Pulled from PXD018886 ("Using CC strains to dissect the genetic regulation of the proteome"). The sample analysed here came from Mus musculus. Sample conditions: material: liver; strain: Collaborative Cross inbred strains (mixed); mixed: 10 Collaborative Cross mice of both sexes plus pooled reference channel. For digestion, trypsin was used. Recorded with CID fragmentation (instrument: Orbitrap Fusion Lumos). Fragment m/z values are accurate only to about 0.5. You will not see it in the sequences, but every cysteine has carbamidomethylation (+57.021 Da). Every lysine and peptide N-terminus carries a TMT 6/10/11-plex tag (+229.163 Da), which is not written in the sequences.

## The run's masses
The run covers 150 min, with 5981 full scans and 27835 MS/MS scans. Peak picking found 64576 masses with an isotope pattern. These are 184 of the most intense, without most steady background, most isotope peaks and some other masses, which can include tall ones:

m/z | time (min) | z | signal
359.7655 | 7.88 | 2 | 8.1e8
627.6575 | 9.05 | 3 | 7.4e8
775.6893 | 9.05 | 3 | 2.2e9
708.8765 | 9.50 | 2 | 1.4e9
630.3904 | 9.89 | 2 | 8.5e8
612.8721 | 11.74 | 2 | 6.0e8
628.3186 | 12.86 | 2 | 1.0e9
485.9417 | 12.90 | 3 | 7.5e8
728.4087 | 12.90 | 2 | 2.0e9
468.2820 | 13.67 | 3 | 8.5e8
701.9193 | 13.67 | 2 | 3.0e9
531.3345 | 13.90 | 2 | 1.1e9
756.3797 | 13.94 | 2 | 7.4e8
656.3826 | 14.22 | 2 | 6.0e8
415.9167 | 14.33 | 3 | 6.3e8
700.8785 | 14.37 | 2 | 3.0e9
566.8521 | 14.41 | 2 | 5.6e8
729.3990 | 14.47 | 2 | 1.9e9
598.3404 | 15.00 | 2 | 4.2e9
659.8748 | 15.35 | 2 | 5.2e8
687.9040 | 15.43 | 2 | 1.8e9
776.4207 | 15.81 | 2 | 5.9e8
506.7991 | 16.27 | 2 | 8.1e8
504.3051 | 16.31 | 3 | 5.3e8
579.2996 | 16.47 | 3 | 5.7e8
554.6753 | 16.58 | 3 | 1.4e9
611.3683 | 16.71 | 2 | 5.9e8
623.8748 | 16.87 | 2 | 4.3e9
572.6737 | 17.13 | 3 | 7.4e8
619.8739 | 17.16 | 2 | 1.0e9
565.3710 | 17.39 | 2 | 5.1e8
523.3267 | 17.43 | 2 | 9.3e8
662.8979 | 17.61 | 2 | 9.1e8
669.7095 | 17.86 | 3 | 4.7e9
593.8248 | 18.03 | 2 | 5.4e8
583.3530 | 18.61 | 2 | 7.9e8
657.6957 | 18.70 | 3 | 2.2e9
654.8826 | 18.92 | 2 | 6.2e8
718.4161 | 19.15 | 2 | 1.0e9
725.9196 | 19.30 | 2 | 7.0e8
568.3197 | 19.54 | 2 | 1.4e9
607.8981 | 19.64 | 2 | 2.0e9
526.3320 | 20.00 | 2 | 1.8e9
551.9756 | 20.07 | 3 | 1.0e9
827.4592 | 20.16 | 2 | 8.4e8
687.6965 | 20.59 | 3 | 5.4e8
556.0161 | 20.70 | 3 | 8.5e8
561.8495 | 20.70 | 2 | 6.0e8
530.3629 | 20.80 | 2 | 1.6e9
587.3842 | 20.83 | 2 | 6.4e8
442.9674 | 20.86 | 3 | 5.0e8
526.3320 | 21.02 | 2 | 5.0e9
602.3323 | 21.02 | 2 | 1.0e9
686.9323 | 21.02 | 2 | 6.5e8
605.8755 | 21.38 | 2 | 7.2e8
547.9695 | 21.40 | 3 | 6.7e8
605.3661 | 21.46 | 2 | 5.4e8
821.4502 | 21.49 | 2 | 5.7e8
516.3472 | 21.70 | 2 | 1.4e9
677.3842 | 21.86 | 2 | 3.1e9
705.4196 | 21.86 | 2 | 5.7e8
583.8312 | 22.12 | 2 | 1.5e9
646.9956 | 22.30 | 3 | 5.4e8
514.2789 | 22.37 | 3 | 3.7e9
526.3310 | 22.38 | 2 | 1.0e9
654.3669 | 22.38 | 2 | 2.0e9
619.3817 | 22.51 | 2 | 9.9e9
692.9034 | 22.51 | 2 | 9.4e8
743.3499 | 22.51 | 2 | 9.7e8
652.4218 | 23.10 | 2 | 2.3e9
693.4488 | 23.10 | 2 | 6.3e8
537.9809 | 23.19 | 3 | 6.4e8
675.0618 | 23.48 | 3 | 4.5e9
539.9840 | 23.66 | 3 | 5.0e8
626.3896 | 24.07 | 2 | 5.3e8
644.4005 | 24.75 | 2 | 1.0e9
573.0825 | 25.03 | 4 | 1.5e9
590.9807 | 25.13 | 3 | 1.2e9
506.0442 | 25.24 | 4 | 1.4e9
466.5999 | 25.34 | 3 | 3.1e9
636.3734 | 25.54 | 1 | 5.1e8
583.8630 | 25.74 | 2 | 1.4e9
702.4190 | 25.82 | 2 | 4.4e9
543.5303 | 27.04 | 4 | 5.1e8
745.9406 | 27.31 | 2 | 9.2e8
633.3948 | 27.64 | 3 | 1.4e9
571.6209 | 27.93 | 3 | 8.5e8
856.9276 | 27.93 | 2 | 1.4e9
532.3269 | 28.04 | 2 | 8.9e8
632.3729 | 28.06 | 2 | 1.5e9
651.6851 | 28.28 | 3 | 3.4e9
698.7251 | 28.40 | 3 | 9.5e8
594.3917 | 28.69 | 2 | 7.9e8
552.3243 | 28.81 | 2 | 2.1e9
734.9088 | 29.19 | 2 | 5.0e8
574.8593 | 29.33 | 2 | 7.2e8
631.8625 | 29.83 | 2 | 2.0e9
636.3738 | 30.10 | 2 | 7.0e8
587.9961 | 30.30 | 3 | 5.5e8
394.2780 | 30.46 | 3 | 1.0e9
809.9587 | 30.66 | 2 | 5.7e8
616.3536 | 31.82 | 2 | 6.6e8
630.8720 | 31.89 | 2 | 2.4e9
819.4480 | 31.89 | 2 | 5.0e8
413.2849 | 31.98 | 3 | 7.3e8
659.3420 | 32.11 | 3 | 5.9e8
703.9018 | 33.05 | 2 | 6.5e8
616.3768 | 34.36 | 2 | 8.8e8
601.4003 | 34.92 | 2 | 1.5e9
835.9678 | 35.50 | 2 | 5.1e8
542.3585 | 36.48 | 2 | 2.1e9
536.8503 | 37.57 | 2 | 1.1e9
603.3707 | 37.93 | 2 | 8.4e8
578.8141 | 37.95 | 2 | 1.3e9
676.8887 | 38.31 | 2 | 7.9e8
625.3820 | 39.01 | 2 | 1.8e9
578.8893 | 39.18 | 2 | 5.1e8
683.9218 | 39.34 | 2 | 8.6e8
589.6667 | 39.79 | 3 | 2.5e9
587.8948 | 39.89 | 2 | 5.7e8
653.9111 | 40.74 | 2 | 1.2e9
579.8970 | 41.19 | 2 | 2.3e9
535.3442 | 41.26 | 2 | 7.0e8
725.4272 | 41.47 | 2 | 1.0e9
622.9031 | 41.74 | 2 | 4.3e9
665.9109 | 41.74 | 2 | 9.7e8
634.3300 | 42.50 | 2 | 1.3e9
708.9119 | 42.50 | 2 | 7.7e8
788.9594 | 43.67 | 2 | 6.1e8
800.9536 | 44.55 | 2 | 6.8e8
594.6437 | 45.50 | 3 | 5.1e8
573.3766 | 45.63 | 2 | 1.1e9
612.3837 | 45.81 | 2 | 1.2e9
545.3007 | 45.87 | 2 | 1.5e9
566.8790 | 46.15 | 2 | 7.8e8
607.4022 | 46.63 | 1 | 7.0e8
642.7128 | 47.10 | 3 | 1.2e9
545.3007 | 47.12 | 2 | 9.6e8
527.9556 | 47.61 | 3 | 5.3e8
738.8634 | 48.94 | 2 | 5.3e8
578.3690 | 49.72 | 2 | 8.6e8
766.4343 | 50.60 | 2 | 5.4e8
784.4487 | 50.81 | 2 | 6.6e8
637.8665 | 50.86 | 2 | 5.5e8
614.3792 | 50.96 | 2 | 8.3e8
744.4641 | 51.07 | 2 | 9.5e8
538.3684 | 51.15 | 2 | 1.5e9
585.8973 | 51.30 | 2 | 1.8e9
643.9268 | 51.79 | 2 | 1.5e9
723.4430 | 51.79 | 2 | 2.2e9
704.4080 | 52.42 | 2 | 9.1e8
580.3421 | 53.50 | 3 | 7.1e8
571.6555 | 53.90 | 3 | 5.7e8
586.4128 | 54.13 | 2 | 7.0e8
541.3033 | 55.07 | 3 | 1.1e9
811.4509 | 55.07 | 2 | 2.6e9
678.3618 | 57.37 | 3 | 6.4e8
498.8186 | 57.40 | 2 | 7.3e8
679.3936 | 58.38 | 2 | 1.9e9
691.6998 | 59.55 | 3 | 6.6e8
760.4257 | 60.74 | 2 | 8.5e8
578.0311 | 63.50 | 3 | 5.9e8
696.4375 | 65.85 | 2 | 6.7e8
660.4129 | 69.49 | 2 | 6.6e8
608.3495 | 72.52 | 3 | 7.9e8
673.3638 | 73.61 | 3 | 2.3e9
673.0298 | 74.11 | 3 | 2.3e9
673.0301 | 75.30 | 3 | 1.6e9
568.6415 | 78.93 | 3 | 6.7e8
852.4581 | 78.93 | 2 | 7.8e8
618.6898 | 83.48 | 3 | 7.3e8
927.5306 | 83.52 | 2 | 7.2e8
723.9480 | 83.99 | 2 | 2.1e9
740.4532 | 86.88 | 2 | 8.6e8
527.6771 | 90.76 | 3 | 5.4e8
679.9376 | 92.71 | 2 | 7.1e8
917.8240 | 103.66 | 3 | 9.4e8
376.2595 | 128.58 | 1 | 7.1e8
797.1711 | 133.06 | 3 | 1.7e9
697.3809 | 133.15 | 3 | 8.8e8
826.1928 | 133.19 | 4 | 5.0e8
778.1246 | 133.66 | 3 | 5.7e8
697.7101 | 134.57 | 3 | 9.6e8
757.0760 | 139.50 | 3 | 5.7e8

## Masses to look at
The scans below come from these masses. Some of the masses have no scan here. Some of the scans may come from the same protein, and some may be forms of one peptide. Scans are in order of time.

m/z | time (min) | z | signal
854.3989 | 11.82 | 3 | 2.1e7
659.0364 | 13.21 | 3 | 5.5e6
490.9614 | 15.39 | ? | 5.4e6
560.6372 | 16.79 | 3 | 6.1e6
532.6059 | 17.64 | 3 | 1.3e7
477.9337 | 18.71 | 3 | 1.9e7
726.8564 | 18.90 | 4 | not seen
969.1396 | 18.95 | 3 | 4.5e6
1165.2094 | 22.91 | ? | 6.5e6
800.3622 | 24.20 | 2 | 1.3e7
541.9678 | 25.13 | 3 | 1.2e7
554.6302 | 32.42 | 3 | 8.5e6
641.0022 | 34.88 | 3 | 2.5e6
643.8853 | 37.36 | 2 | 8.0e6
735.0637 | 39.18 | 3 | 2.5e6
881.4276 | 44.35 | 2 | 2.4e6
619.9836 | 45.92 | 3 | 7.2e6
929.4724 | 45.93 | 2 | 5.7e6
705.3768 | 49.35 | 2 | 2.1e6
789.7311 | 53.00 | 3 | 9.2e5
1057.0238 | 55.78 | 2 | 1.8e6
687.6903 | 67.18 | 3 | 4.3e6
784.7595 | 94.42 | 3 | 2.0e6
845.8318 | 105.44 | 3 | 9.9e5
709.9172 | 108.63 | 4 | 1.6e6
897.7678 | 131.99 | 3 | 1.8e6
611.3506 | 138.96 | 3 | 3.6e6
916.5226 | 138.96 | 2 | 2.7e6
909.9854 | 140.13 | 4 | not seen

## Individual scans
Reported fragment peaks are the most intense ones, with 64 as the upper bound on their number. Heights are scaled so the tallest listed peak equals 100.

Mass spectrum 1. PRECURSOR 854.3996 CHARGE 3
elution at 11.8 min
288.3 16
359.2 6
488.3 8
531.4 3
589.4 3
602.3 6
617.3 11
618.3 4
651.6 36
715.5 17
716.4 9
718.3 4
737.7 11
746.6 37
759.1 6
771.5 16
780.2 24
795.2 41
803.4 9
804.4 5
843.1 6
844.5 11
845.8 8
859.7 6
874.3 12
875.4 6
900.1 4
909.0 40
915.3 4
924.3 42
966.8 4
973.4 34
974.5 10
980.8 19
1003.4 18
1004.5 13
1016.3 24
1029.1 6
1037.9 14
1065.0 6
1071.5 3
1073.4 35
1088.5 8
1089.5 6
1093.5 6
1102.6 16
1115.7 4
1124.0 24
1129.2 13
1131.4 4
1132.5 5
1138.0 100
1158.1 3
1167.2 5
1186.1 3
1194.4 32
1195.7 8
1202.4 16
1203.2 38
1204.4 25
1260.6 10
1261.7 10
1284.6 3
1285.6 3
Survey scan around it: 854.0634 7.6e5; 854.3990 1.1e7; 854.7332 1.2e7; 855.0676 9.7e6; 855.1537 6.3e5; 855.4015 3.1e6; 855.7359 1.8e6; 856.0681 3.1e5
Marked peaks:
m/z 288.3: y_2
m/z 359.2: b_1
m/z 488.3: b_2
m/z 531.4: y_4
m/z 589.4: a_3
m/z 602.3: y_5
m/z 617.3: b_3
m/z 618.3: b_3 isotope
m/z 651.6: y_11^2+
m/z 715.5: y_6
m/z 716.4: y_6 isotope
m/z 718.3: a_4
m/z 737.7: b_11^2+
m/z 746.6: b_4
m/z 780.2: y_13^2+
m/z 795.2: b_12^2+
m/z 803.4: b_5
m/z 804.4: b_5 isotope
m/z 844.5: y_7 or y_14^2+
m/z 874.3: b_6
m/z 875.4: b_6 isotope
m/z 924.3: b_14^2+
m/z 973.4: y_8
m/z 974.5: y_8 isotope
m/z 980.8: b_15^2+
m/z 1003.4: b_7
m/z 1004.5: b_7 isotope
m/z 1016.3: b_16^2+
m/z 1037.9: y_18^2+
m/z 1071.5: y_9-NH3
m/z 1073.4: b_17^2+
m/z 1088.5: y_9
m/z 1089.5: y_9 isotope
m/z 1131.4: b_8
m/z 1194.4: b_19^2+
m/z 1260.6: b_9
m/z 1284.6: y_11-NH3
m/z 1285.6: y_11-NH3 isotope
ID: EEEEGAEQEGRDEELANELR
Certainty: high, 99%
From: Zinc fingers and homeoboxes protein 3 (Zhx3, Q8C0Q2)

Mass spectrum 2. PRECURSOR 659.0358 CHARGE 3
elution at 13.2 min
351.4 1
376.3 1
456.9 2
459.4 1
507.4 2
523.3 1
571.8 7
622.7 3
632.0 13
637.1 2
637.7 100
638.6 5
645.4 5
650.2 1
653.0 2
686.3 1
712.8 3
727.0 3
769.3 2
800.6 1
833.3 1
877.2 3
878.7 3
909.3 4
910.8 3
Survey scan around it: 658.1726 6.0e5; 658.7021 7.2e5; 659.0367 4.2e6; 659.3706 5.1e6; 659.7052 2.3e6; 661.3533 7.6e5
Marked peaks:
m/z 456.9: b_4^2+
m/z 571.8: b_6^2+
m/z 637.7: y_8^2+
m/z 645.4: b_7^2+
m/z 727.0: b_8^2+
ID: KNPNTEFYM[+15.9949]K
Certainty: high, 99%
From: Cytochrome P450 2A4 (Cyp2a4, P15392) (or a close relative)

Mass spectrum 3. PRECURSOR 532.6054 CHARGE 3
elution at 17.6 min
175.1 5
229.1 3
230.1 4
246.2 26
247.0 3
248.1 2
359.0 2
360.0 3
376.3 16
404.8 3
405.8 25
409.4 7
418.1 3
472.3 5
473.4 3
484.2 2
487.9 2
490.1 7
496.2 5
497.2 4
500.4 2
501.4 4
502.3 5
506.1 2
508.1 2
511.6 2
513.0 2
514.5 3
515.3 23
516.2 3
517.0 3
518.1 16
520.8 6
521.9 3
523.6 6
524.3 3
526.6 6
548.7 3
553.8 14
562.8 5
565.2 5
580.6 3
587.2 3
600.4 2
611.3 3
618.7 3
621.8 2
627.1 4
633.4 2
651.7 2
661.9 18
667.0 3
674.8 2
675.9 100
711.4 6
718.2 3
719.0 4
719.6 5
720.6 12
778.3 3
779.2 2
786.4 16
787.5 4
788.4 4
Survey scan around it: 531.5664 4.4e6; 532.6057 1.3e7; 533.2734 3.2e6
Marked peaks:
m/z 175.1: y_1
m/z 246.2: y_2
m/z 472.3: y_4
m/z 501.4: b_3
m/z 553.8: b_9-H2O^2+
m/z 600.4: b_4
m/z 675.9: b_11^2+
ID: LGTVADCGVPEAR plus a sodium ion in place of a proton (+21.982 Da), site not determined
Certainty: fairly high, 90%
From: Succinate-semialdehyde dehydrogenase, mitochondrial (Aldh5a1, Q8BWF0)

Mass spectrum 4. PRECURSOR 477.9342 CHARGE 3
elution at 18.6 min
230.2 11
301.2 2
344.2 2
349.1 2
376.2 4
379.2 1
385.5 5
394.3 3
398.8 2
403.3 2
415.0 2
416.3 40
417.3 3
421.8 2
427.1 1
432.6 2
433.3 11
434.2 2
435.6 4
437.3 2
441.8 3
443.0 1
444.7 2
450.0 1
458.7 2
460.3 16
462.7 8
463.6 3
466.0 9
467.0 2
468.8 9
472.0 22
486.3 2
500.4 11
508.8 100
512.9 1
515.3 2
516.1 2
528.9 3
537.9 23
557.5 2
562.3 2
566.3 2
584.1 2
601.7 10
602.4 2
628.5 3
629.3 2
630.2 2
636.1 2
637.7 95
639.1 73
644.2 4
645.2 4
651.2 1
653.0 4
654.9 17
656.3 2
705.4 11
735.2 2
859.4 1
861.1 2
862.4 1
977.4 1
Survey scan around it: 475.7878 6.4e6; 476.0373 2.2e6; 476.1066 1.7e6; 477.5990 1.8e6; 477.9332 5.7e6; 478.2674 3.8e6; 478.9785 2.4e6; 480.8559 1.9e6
Marked peaks:
m/z 301.2: b_1
m/z 376.2: y_1
m/z 416.3: b_2
m/z 417.3: b_2 isotope
m/z 433.3: y_2
m/z 434.2: y_2 isotope
m/z 500.4: b_7^2+
m/z 508.8: y_7^2+
m/z 528.9: b_8^2+
ID: ADGYVLEGK with a sodium ion in place of a proton (+21.982 Da) (unlocalised)
Certainty: fairly high, 90%
From: Small ribosomal subunit protein eS8 (Rps8, P62242)

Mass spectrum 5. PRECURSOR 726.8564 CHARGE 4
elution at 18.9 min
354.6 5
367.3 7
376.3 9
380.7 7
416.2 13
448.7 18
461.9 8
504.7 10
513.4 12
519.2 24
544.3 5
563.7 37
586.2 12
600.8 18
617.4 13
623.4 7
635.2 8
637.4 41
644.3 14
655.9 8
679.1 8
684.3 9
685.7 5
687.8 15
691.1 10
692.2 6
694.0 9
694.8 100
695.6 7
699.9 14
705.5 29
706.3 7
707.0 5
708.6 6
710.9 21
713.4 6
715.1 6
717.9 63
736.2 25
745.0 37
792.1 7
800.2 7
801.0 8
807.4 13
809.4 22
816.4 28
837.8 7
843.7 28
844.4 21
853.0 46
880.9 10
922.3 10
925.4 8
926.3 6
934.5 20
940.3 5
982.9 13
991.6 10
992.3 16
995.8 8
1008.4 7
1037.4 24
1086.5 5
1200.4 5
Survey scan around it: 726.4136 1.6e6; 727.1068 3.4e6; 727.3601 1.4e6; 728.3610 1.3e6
Marked peaks:
m/z 367.3: y_2^2+
m/z 376.3: y_1
m/z 448.7: y_3^2+
m/z 513.4: y_4^2+
m/z 544.3: b_3
m/z 563.7: y_5^2+
m/z 637.4: y_6^2+
m/z 644.3: b_9^2+
m/z 691.1: b_4
m/z 692.2: b_4 isotope
m/z 699.9: b_10-H2O^2+
m/z 745.0: y_8^2+
m/z 807.4: b_12-H2O^2+
m/z 809.4: y_9^2+
m/z 816.4: b_12^2+
m/z 853.0: y_10^2+
m/z 880.9: b_13-H2O^2+
m/z 922.3: b_6
m/z 934.5: y_11^2+
m/z 940.3: b_14^2+
m/z 992.3: y_12^2+
m/z 1037.4: b_7
m/z 1086.5: b_16^2+
m/z 1200.4: b_8
ID: GQEM[+15.9949]CADYSENTFTEYKK
Certainty: high, 99%
From: Vitamin D-binding protein (Gc, P21614)

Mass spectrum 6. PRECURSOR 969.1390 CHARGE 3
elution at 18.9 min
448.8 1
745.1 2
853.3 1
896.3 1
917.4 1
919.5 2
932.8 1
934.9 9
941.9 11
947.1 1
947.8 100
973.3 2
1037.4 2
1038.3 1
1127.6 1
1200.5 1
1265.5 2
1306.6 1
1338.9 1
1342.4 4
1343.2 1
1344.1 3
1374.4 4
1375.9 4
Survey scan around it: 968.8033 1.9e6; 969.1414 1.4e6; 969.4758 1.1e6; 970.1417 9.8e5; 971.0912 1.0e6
Marked peaks:
m/z 745.1: y_8^2+
m/z 934.9: y_11^2+
m/z 1374.4: y_7
ID: GQEM[+15.9949]CADYSENTFTEYKK isolated at M+1
Certainty: medium, 80%
Alternatives: anything else [very low, 20%]
From: Vitamin D-binding protein (Gc, P21614), if the peptide is right

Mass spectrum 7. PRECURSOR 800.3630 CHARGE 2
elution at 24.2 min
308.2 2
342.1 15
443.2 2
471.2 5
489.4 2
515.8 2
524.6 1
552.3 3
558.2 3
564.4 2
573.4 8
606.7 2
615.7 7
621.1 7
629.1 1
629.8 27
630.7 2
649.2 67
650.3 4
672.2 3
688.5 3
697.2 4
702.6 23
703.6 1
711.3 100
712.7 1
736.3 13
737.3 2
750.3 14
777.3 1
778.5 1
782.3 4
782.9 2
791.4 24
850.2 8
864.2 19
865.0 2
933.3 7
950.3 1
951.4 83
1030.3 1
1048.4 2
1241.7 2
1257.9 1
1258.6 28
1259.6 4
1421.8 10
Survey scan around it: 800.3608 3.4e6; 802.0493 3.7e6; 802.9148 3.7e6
Marked peaks:
m/z 342.1: y_2
m/z 552.3: y_4
m/z 649.2: y_5
m/z 650.3: y_5 isotope
m/z 736.3: y_6
m/z 737.3: y_6 isotope
m/z 750.3: b_4
m/z 791.4: precursor-H2O^2+
m/z 850.2: y_7
m/z 864.2: b_5
m/z 933.3: b_6-H2O
m/z 951.4: b_6
m/z 1048.4: b_7
m/z 1241.7: b_9-NH3
m/z 1258.6: b_9
m/z 1259.6: b_9 isotope
ID: CCSINSPPLYC
Certainty: high, 99%
From: Vitamin D-binding protein (Gc, P21614)

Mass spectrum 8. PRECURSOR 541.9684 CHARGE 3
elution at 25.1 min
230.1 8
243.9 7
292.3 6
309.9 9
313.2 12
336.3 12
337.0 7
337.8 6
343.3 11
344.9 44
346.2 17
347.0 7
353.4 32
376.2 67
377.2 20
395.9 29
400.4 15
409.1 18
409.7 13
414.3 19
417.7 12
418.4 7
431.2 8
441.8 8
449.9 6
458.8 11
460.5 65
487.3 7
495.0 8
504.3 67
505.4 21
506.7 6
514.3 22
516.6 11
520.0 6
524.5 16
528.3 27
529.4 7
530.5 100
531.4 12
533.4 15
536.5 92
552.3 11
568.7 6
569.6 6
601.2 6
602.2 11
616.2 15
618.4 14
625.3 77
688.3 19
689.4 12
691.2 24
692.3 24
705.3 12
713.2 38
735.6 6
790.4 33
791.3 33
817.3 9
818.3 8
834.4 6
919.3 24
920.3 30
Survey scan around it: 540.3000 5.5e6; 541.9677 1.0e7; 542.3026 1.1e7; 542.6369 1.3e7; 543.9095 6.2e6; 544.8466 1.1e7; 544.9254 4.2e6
Marked peaks:
m/z 309.9: y_3^2+
m/z 353.4: y_4^2+
m/z 376.2: y_1
m/z 377.2: y_1 isotope
m/z 395.9: b_4^2+
m/z 417.7: y_5^2+
m/z 460.5: b_5^2+
m/z 504.3: y_2
m/z 601.2: y_3-NH3
m/z 618.4: y_3
m/z 625.3: b_8^2+
m/z 691.2: b_3
m/z 705.3: y_4
m/z 790.4: b_4
m/z 834.4: y_5
m/z 919.3: b_5
ID: QFWVESNQK
Certainty: high, 99%
From: Cytochrome P450 4V2 (Cyp4v2, Q9DBW0)

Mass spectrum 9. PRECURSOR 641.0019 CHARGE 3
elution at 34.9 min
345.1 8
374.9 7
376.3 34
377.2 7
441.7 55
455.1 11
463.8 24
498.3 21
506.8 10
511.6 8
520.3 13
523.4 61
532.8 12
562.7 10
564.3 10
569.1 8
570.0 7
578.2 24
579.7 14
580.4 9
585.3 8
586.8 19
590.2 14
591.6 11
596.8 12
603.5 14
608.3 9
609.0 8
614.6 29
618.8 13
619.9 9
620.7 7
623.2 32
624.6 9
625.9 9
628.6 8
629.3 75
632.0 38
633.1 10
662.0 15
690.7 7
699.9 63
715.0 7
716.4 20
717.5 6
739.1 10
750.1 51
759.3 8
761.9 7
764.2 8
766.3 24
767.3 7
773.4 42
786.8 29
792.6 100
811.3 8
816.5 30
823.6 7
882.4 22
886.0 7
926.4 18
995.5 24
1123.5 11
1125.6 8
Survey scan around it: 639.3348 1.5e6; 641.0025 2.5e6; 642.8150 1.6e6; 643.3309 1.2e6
Marked peaks:
m/z 376.3: y_1
m/z 377.2: y_1 isotope
m/z 441.7: b_6^2+
m/z 463.8: y_5^2+
m/z 498.3: b_7^2+
m/z 520.3: y_6^2+
m/z 523.4: y_2
m/z 578.2: b_8^2+
m/z 699.9: b_10^2+
m/z 764.2: b_11-H2O^2+
m/z 766.3: y_4
m/z 767.3: y_4 isotope
m/z 773.4: b_11^2+
m/z 811.3: b_5
m/z 882.4: b_6
m/z 926.4: y_5
m/z 995.5: b_7
ID: HSDLEALCQDFK
Certainty: high, 99%
From: Bridge-like lipid transfer protein family member 3B (Bltp3b, A2RSJ4)

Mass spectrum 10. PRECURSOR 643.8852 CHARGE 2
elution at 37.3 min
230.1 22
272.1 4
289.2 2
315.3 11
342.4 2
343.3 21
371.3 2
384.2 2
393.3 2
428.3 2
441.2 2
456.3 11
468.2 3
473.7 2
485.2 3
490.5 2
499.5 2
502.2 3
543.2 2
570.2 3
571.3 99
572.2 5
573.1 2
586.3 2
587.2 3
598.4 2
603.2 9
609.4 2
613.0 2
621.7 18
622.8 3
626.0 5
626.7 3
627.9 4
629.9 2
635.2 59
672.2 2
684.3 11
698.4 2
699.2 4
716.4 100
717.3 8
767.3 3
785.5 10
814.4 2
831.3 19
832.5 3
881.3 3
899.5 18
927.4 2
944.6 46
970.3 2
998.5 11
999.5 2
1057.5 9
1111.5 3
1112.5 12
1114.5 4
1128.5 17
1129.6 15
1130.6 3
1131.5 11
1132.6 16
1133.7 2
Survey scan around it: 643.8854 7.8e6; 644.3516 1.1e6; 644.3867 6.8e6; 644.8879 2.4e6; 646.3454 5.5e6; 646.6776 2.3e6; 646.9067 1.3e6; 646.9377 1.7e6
Marked peaks:
m/z 272.1: y_2-NH3
m/z 289.2: y_2
m/z 315.3: a_1
m/z 343.3: b_1
m/z 428.3: a_2
m/z 456.3: b_2
m/z 485.2: y_4-NH3
m/z 502.2: y_4
m/z 543.2: a_3
m/z 571.3: b_3
m/z 572.2: b_3 isotope
m/z 603.2: y_5
m/z 635.2: precursor-H2O^2+
m/z 684.3: b_4
m/z 699.2: y_6-NH3
m/z 716.4: y_6
m/z 717.3: y_6 isotope
m/z 767.3: b_5-H2O
m/z 785.5: b_5
m/z 831.3: y_7
m/z 832.5: y_7 isotope
m/z 899.5: b_6
m/z 944.6: y_8
m/z 998.5: b_7
m/z 999.5: b_7 isotope
m/z 1112.5: b_8
ID: IIDLTNVNR
Certainty: high, 99%
From: Major urinary protein 3 (Mup3, P04939)

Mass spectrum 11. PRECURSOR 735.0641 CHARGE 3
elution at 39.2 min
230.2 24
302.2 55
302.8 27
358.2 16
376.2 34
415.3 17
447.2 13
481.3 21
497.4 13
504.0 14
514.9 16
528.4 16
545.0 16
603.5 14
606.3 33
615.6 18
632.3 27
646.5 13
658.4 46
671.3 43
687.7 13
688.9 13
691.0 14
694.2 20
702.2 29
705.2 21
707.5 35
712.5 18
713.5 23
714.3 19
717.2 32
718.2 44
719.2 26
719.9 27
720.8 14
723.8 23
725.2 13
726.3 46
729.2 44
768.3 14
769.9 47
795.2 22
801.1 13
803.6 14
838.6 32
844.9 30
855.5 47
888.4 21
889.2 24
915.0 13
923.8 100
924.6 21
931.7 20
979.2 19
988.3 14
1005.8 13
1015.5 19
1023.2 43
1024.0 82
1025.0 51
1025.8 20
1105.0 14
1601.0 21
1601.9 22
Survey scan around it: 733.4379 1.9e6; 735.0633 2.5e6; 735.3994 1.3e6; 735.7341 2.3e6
Marked peaks:
m/z 302.2: y_3^2+
m/z 358.2: b_1
m/z 376.2: y_1
m/z 415.3: b_2
m/z 528.4: b_3
m/z 603.5: y_3
m/z 615.6: b_4
m/z 658.4: y_9^2+
m/z 702.2: y_10^2+
m/z 718.2: y_4
m/z 719.2: y_4 isotope
m/z 729.2: precursor-H2O^3+
m/z 795.2: y_11^2+
m/z 801.1: b_12^2+
m/z 838.6: y_12^2+
m/z 888.4: b_6
m/z 923.8: y_14^2+
ID: QGISWSPEEIEDARK
Certainty: high, 99%
From: Zinc fingers and homeoboxes protein 3 (Zhx3, Q8C0Q2)

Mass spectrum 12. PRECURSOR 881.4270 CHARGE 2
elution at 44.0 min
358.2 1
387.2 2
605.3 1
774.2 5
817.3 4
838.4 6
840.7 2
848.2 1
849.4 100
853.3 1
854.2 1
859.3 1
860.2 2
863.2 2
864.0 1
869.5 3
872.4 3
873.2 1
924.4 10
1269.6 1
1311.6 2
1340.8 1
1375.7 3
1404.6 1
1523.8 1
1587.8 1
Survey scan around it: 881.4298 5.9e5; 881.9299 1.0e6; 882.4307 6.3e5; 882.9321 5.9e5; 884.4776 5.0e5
Marked peaks:
m/z 387.2: y_3
m/z 838.4: b_5
m/z 872.4: precursor-H2O^2+
m/z 924.4: y_7
m/z 1375.7: b_9
m/z 1587.8: b_11
ID: QAM[+15.9949]FDYFQVPDR
Certainty: fairly high, 90%
From: N-acetyl-D-glucosamine kinase (Nagk, Q9QZ08)

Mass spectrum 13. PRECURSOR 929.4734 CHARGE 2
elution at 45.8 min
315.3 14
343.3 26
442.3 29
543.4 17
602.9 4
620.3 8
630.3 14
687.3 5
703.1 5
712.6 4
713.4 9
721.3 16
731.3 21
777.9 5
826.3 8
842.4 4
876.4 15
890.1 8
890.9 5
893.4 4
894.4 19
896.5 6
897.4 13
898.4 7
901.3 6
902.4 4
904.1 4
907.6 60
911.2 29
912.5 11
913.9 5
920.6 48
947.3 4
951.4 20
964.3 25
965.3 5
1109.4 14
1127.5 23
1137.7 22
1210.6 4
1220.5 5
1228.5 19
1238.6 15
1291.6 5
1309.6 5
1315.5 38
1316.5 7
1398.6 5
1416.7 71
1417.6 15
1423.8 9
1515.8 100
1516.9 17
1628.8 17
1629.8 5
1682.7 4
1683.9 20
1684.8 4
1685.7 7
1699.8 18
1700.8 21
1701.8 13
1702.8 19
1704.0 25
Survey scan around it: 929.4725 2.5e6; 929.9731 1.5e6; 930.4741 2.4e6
Marked peaks:
m/z 315.3: a_1
m/z 343.3: b_1
m/z 442.3: b_2
m/z 543.4: b_3
m/z 620.3: y_5
m/z 630.3: b_4
m/z 713.4: b_5-H2O
m/z 721.3: y_6
m/z 731.3: b_5
m/z 876.4: b_6-H2O
m/z 894.4: b_6
m/z 907.6: y_7
m/z 920.6: precursor-H2O^2+
m/z 947.3: y_8-NH3
m/z 951.4: b_7
m/z 964.3: y_8
m/z 965.3: y_8 isotope
m/z 1109.4: y_9-H2O
m/z 1127.5: y_9
m/z 1137.7: b_8
m/z 1220.5: b_9-H2O
m/z 1228.5: y_10
m/z 1238.6: b_9
m/z 1291.6: b_10-H2O
m/z 1309.6: b_10
m/z 1315.5: y_11
m/z 1316.5: y_11 isotope
m/z 1398.6: y_12-H2O
m/z 1416.7: y_12
m/z 1417.6: y_12 isotope
m/z 1423.8: b_11
m/z 1515.8: y_13
m/z 1516.9: y_13 isotope
m/z 1683.9: b_13
m/z 1684.8: b_13 isotope
ID: IVTSTYGWTANMER
Certainty: high, 99%
From: Heat shock protein HSP 90-beta (Hsp90ab1, P11499) (or a close relative)

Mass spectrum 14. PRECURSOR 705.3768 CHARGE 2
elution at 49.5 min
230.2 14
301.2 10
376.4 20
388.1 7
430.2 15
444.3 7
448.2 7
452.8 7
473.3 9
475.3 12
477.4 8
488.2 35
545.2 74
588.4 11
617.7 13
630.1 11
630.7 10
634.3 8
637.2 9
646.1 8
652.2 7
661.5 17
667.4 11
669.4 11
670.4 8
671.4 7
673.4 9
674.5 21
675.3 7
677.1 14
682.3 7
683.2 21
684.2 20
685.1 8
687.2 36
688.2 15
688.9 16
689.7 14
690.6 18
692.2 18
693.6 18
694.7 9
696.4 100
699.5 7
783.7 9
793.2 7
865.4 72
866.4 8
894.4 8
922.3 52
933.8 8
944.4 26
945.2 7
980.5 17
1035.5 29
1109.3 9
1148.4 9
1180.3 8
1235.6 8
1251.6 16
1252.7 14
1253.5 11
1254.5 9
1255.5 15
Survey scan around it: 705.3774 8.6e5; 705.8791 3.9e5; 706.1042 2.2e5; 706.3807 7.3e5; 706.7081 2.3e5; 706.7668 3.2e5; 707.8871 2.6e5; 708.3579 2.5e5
Marked peaks:
m/z 301.2: b_1
m/z 430.2: b_2
m/z 488.2: y_4
m/z 545.2: b_3
m/z 692.2: b_4
m/z 696.4: precursor-H2O^2+
m/z 793.2: b_5
m/z 865.4: y_7
m/z 866.4: y_7 isotope
m/z 894.4: a_6
m/z 922.3: b_6
m/z 980.5: y_8
m/z 1035.5: b_7
m/z 1148.4: b_8
m/z 1235.6: b_9
ID: AEDFTEILSR
Certainty: high, 99%
From: Vitamin D-binding protein (Gc, P21614)

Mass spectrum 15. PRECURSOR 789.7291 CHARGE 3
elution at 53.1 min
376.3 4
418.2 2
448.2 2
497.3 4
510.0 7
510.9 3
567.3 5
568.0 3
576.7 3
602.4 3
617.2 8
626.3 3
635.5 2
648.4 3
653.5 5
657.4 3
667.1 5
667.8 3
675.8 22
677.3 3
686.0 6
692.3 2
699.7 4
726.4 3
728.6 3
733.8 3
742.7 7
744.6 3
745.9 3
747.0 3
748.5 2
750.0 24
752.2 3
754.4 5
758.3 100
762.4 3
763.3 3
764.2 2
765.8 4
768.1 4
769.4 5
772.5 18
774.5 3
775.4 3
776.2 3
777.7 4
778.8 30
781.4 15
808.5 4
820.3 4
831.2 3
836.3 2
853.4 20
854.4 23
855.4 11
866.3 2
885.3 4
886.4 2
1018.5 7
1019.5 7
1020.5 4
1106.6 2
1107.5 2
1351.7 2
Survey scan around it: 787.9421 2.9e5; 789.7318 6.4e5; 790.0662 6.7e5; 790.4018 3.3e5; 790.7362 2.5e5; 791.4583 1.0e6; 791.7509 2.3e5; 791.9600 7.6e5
Marked peaks:
m/z 448.2: y_4
m/z 510.0: y_10^2+
m/z 648.4: y_6
m/z 653.5: b_3
m/z 675.8: b_10^2+
m/z 754.4: b_4
m/z 758.3: y_15^2+
m/z 763.3: y_7
m/z 820.3: y_8
m/z 853.4: b_5
m/z 1018.5: y_10
ID: FLYTVPNGNNPTGN[+0.9840]SLTGDR
Certainty: medium, 75%
Alternatives: anything else [very low, 25%]
From: Kynurenine/alpha-aminoadipate aminotransferase, mitochondrial (Aadat, Q9WVM8), if the peptide is right

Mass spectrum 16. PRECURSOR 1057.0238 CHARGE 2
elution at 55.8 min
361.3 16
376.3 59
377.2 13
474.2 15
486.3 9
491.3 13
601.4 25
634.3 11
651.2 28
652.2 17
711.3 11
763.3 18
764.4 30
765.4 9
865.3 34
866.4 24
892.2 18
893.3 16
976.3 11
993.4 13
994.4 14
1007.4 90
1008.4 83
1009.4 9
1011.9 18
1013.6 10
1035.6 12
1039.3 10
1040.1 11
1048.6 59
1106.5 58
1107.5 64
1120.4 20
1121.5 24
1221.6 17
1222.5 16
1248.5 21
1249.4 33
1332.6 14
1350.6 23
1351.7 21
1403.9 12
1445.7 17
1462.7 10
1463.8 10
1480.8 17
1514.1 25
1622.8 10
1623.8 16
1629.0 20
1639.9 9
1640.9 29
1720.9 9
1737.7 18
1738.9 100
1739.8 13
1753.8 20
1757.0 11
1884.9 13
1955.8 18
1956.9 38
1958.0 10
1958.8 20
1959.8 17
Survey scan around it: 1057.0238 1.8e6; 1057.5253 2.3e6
Marked peaks:
m/z 376.3: y_1
m/z 377.2: y_1 isotope
m/z 474.2: b_2
m/z 491.3: y_2
m/z 634.3: b_3
m/z 651.2: y_3
m/z 763.3: b_4
m/z 764.4: y_4
m/z 765.4: y_4 isotope
m/z 865.3: y_5
m/z 866.4: y_5 isotope
m/z 892.2: b_5
m/z 993.4: y_6
m/z 1007.4: b_6
m/z 1106.5: y_7
m/z 1120.4: b_7
m/z 1221.6: y_8
m/z 1222.5: y_8 isotope
m/z 1248.5: b_8
m/z 1332.6: y_9-H2O
m/z 1350.6: y_9
m/z 1351.7: y_9 isotope
m/z 1445.7: b_10-NH3
m/z 1462.7: b_10
m/z 1463.8: b_10 isotope
m/z 1622.8: b_11
m/z 1737.7: b_12
ID: MLCEEDLQTLCDK
Certainty: high, 99%
From: Zinc fingers and homeoboxes protein 3 (Zhx3, Q8C0Q2)

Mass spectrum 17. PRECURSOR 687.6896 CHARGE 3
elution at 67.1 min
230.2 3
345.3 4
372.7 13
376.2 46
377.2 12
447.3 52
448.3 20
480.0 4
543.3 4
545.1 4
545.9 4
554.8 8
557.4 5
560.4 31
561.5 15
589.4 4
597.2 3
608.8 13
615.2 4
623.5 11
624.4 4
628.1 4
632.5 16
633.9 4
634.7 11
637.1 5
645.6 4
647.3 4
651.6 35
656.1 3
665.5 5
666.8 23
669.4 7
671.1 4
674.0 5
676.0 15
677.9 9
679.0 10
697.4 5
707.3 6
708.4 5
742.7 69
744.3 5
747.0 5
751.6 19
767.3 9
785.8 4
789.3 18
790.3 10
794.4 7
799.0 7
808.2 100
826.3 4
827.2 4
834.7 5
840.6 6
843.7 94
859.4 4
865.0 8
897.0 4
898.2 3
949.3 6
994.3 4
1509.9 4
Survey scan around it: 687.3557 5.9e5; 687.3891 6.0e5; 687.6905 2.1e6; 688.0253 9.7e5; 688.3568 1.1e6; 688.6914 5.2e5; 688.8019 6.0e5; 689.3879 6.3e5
Marked peaks:
m/z 376.2: y_1
m/z 377.2: y_1 isotope
m/z 447.3: y_2
m/z 448.3: y_2 isotope
m/z 560.4: y_3
m/z 561.5: y_3 isotope
m/z 634.7: b_9^2+
m/z 637.1: y_9^2+
m/z 707.3: y_4
m/z 742.7: b_11-H2O^2+
m/z 751.6: b_11^2+ or y_11-NH3^2+
m/z 789.3: b_5
m/z 790.3: b_5 isotope
m/z 794.4: y_5
m/z 799.0: b_12-H2O^2+
m/z 808.2: b_12^2+
m/z 843.7: b_13^2+
m/z 949.3: b_6
ID: DPTFVCTGCSFLAK
Certainty: high, 99%
From: Zinc fingers and homeoboxes protein 3 (Zhx3, Q8C0Q2)

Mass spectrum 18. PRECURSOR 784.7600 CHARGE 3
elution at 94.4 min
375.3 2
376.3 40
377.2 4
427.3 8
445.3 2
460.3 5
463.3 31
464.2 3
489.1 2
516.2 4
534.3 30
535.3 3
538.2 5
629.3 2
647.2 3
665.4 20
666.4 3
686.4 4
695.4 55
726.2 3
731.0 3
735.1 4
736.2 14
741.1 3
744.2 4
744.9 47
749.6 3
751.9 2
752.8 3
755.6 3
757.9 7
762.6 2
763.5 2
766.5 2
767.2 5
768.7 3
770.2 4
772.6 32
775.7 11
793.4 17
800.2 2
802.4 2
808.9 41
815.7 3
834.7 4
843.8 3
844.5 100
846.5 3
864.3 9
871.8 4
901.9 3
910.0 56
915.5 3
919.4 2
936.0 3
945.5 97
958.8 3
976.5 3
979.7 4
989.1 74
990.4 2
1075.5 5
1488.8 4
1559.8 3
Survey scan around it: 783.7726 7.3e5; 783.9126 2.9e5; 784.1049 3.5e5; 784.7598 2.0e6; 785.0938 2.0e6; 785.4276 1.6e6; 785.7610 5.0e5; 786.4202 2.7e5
Marked peaks:
m/z 376.3: y_1
m/z 377.2: y_1 isotope
m/z 445.3: y_2-H2O
m/z 463.3: y_2
m/z 464.2: y_2 isotope
m/z 516.2: y_3-H2O
m/z 534.3: y_3
m/z 535.3: y_3 isotope
m/z 665.4: y_4
m/z 666.4: y_4 isotope
m/z 695.4: b_11^2+
m/z 736.2: y_5 or b_12-H2O^2+
m/z 744.9: b_12^2+
m/z 772.6: y_14-H2O^2+
m/z 793.4: y_6
m/z 808.9: b_14^2+
m/z 844.5: b_15^2+
m/z 846.5: y_7-H2O
m/z 864.3: y_7
m/z 910.0: b_16^2+
m/z 945.5: b_17^2+
m/z 976.5: b_7
m/z 989.1: b_18^2+
m/z 1075.5: b_8
m/z 1488.8: b_12
m/z 1559.8: b_13
ID: IVFDSANVDQAVAGAMASK
Certainty: high, 99%
From: Succinate-semialdehyde dehydrogenase, mitochondrial (Aldh5a1, Q8BWF0)

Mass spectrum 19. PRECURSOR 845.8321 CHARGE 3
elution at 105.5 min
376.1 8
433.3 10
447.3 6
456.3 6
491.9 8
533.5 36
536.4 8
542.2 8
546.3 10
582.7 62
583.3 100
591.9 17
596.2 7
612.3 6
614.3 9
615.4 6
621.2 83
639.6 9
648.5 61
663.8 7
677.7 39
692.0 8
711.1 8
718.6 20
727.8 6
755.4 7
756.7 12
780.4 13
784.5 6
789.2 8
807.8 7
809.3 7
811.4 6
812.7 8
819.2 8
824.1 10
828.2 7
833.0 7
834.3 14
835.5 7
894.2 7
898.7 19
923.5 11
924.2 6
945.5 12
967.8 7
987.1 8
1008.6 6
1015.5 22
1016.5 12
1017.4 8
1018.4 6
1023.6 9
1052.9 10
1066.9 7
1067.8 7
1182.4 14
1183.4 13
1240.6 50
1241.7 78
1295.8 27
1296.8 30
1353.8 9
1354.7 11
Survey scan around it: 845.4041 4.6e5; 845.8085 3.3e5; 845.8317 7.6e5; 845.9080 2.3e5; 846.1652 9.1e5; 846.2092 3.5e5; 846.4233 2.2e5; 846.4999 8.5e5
Marked peaks:
m/z 376.1: y_1
m/z 433.3: y_2
m/z 491.9: b_8^2+
m/z 546.3: y_3
m/z 582.7: b_10-H2O^2+
m/z 591.9: b_10^2+
m/z 596.2: b_4-H2O
m/z 614.3: b_4
m/z 621.2: y_10^2+
m/z 639.6: b_11-H2O^2+
m/z 648.5: b_11^2+
m/z 677.7: y_11^2+
m/z 711.1: b_5
m/z 718.6: y_5 or y_12-NH3^2+
m/z 780.4: b_6-H2O
m/z 1015.5: y_8
m/z 1016.5: y_8 isotope
m/z 1182.4: b_10
m/z 1183.4: b_10 isotope
m/z 1240.6: y_10
m/z 1295.8: b_11
m/z 1353.8: y_11
ID: EAPSPSIATVLPQPVTTALGK
Certainty: high, 99%
From: Protein NEDD1 (Nedd1, P33215)

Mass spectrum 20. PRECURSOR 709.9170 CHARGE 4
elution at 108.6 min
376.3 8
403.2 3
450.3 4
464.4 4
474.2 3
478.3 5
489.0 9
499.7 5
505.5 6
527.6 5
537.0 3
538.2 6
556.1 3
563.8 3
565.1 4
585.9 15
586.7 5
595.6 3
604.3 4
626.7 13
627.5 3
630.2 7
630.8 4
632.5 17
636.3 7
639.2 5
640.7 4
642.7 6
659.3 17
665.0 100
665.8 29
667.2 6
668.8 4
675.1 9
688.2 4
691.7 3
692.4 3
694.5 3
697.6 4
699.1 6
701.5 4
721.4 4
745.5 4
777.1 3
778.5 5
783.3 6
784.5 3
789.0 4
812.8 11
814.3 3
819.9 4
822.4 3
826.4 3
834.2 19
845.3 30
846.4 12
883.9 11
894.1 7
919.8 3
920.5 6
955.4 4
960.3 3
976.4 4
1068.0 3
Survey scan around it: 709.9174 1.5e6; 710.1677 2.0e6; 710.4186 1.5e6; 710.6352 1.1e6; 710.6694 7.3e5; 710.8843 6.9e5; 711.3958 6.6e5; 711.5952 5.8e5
Marked peaks:
m/z 376.3: y_1
m/z 489.0: y_2
m/z 585.9: b_9^2+
m/z 675.1: y_3 or y_16^3+
m/z 814.3: b_5
m/z 834.2: y_12^2+
m/z 845.3: y_5
m/z 846.4: y_5 isotope
m/z 955.4: y_15^2+
m/z 960.3: y_6
ID: REELGLAGDLILRPNN[+0.9840]GIWIK
Certainty: fairly high, 85%
Alternatives: REELGLAGDLILRPN[+0.9840]NGIWIK [very low, 5%]
From: Cytochrome P450 4V2 (Cyp4v2, Q9DBW0)

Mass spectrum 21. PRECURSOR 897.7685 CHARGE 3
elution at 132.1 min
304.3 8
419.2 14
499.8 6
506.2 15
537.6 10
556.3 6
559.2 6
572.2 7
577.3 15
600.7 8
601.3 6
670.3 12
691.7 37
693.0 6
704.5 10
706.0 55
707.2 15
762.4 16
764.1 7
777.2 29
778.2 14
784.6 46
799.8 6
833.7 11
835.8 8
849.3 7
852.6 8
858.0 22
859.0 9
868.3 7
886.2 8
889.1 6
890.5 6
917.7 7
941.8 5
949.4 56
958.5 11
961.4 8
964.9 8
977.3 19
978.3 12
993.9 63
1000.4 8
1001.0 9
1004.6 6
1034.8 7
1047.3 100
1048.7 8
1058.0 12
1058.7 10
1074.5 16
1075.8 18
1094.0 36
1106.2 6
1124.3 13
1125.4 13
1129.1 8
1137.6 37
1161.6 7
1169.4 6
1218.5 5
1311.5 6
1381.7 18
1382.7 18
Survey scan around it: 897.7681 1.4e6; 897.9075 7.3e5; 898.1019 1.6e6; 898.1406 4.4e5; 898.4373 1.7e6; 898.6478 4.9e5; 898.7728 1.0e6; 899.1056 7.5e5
Marked peaks:
m/z 419.2: y_3
m/z 506.2: y_4
m/z 559.2: y_5-H2O
m/z 577.3: y_5 or a_3
m/z 691.7: b_10^2+
m/z 704.5: b_4
m/z 706.0: y_6
m/z 707.2: y_6 isotope
m/z 777.2: y_7
m/z 778.2: y_7 isotope
m/z 784.6: b_11^2+
m/z 858.0: b_12^2+
m/z 890.5: y_8
m/z 958.5: b_14^2+
m/z 961.4: b_6
m/z 977.3: y_9
m/z 978.3: y_9 isotope
m/z 993.9: b_15^2+
m/z 1058.0: b_16^2+
m/z 1074.5: b_7
m/z 1094.0: b_17^2+
m/z 1124.3: y_10
m/z 1161.6: b_8
m/z 1218.5: b_9
m/z 1381.7: b_10
m/z 1382.7: b_10 isotope
ID: NFNVEQISGYWFSIAEASDER
Certainty: high, 99%
From: a variant or close relative of Major urinary protein 3 (Mup3, P04939)

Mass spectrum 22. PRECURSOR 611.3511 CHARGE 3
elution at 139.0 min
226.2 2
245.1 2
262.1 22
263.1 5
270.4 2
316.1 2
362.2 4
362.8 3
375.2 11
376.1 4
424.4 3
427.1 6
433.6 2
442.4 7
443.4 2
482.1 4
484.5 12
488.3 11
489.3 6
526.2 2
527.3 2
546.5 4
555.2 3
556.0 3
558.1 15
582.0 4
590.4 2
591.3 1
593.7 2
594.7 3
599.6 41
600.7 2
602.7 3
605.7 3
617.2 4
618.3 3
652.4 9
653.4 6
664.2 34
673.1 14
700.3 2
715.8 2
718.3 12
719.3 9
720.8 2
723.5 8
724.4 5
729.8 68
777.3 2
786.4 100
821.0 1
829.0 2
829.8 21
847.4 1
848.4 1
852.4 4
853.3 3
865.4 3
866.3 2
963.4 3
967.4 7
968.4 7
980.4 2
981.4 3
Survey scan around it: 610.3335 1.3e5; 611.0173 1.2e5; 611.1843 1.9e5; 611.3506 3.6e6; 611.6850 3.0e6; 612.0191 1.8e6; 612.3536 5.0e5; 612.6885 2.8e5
Relative to scan 14, the neutral mass is about 422.29 Da heavier. Recurring here: that scan's y_4 and y_7. Shifted by that mass: scan 14's b_1 to 723.5 (b_5 here), b_2 to 852.4 (b_6 here).
Marked peaks:
m/z 262.1: y_2
m/z 375.2: y_3
m/z 442.4: b_2
m/z 443.4: b_2 isotope
m/z 484.5: b_7^2+
m/z 488.3: y_4
m/z 555.2: y_9^2+
m/z 558.1: b_8^2+
m/z 599.6: b_9-H2O^2+
m/z 617.2: y_5
m/z 652.4: b_4
m/z 664.2: b_10-H2O^2+
m/z 673.1: b_10^2+
m/z 718.3: y_6
m/z 723.5: b_5
m/z 729.8: b_11^2+
m/z 786.4: b_12^2+
m/z 829.8: b_13^2+
m/z 852.4: b_6
m/z 865.4: y_7
m/z 866.3: y_7 isotope
m/z 963.4: y_8-NH3
ID: VLPLAEDFTEILSR
Certainty: high, 99%
From: Vitamin D-binding protein (Gc, P21614)

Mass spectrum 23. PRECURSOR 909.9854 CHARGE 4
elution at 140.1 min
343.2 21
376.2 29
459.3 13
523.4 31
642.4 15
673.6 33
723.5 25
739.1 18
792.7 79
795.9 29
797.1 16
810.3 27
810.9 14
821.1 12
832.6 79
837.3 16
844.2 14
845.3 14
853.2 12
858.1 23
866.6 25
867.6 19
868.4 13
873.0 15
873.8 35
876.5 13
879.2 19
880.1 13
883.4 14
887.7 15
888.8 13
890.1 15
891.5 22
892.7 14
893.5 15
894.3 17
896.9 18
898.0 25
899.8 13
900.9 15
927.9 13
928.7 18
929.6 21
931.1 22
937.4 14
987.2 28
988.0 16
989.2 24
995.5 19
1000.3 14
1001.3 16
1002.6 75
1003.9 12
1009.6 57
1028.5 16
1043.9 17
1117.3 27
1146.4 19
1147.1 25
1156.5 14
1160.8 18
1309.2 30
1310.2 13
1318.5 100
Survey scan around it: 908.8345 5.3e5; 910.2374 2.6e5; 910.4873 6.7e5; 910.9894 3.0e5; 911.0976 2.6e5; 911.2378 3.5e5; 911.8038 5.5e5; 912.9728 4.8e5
Marked peaks:
m/z 343.2: b_1
m/z 376.2: y_1
m/z 523.4: y_2
m/z 673.6: b_11^2+ or b_5-H2O
m/z 723.5: y_4
m/z 792.7: b_6
m/z 832.6: b_14^2+
m/z 837.3: y_5
m/z 931.1: y_13^2+
m/z 1002.6: b_8
m/z 1009.6: b_17^2+
m/z 1117.3: b_19^2+
m/z 1309.2: y_20-H2O^2+
m/z 1318.5: y_20^2+
ID: LPPGPTPLPFVGNFLQLNTEQM[+15.9949]YNSLM[+15.9949]K
Certainty: high, 99%
From: Cytochrome P450 2A4 (Cyp2a4, P15392)

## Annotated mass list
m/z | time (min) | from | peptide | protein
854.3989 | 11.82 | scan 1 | EEEEGAEQEGRDEELANELR | Zhx3
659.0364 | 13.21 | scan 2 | KNPNTEFYM[+15.9949]K | Cyp2a4 (or a close relative)
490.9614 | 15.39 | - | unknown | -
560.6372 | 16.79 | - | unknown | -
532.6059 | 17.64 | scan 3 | LGTVADCGVPEAR with a sodium ion in place of a proton (+21.982 Da); the site is not settled | Aldh5a1
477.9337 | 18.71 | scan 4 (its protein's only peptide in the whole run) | ADGYVLEGK with a sodium ion in place of a proton (+21.982 Da) (unlocalised) | Rps8 (rests on one peptide)
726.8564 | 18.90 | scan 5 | GQEM[+15.9949]CADYSENTFTEYKK | Gc
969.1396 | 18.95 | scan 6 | GQEM[+15.9949]CADYSENTFTEYKK isolated at M+1 (uncertain) | Gc, if the peptide is right
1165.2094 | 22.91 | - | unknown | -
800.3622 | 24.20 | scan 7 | CCSINSPPLYC | Gc
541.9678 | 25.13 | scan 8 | QFWVESNQK | Cyp4v2
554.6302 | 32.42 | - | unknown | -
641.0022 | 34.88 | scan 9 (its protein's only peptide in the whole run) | HSDLEALCQDFK | Bltp3b (rests on one peptide)
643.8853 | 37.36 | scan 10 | IIDLTNVNR | Mup3
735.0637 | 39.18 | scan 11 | QGISWSPEEIEDARK | Zhx3
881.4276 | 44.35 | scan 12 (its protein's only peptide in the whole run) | QAM[+15.9949]FDYFQVPDR | Nagk (rests on one peptide)
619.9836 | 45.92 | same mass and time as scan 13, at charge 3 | IVTSTYGWTANMER | Hsp90ab1 (or a close relative)
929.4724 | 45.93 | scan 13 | IVTSTYGWTANMER | Hsp90ab1 (or a close relative)
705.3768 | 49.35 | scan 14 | AEDFTEILSR | Gc
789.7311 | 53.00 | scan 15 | FLYTVPNGNNPTGN[+0.9840]SLTGDR (uncertain) | Aadat, if the peptide is right
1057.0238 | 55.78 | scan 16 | MLCEEDLQTLCDK | Zhx3
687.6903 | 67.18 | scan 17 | DPTFVCTGCSFLAK | Zhx3
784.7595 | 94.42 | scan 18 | IVFDSANVDQAVAGAMASK | Aldh5a1
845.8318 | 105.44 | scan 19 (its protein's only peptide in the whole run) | EAPSPSIATVLPQPVTTALGK | Nedd1 (rests on one peptide)
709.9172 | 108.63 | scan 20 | REELGLAGDLILRPNN[+0.9840]GIWIK (site uncertain) | Cyp4v2
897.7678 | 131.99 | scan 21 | NFNVEQISGYWFSIAEASDER | a variant or close relative of Mup3
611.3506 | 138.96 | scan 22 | VLPLAEDFTEILSR | Gc
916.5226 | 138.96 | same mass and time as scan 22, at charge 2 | VLPLAEDFTEILSR | Gc
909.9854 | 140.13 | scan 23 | LPPGPTPLPFVGNFLQLNTEQM[+15.9949]YNSLM[+15.9949]K | Cyp2a4

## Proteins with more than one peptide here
- Scans 1, 11, 16 and 17: 4 peptides of Zinc fingers and homeoboxes protein 3 (Zhx3, Q8C0Q2). These scans cover residues 106-119, 355-369, 677-696 and 854-866 of its 951 residues.
- Scans 2 and 23: 2 peptides of Cytochrome P450 2A4 (Cyp2a4, P15392). These scans cover residues 33-60 and 280-289 of its 494 residues. 1 of the peptides could also come from a close relative.
- Scans 3 and 18: 2 peptides of Succinate-semialdehyde dehydrogenase, mitochondrial (Aldh5a1, Q8BWF0). These scans cover residues 75-87 and 302-320 of its 523 residues.
- Scans 5, 7, 14 and 22: 4 peptides of Vitamin D-binding protein (Gc, P21614). These scans cover residues 251-264, 403-420 and 452-462 of its 476 residues. Scan 6 may belong here too.
- Scans 8 and 20: 2 peptides of Cytochrome P450 4V2 (Cyp4v2, Q9DBW0). These scans cover residues 487-516 of its 525 residues.
- Scans 10 and 21: 2 peptides of Major urinary protein 3 (Mup3, P04939) or of its close relatives.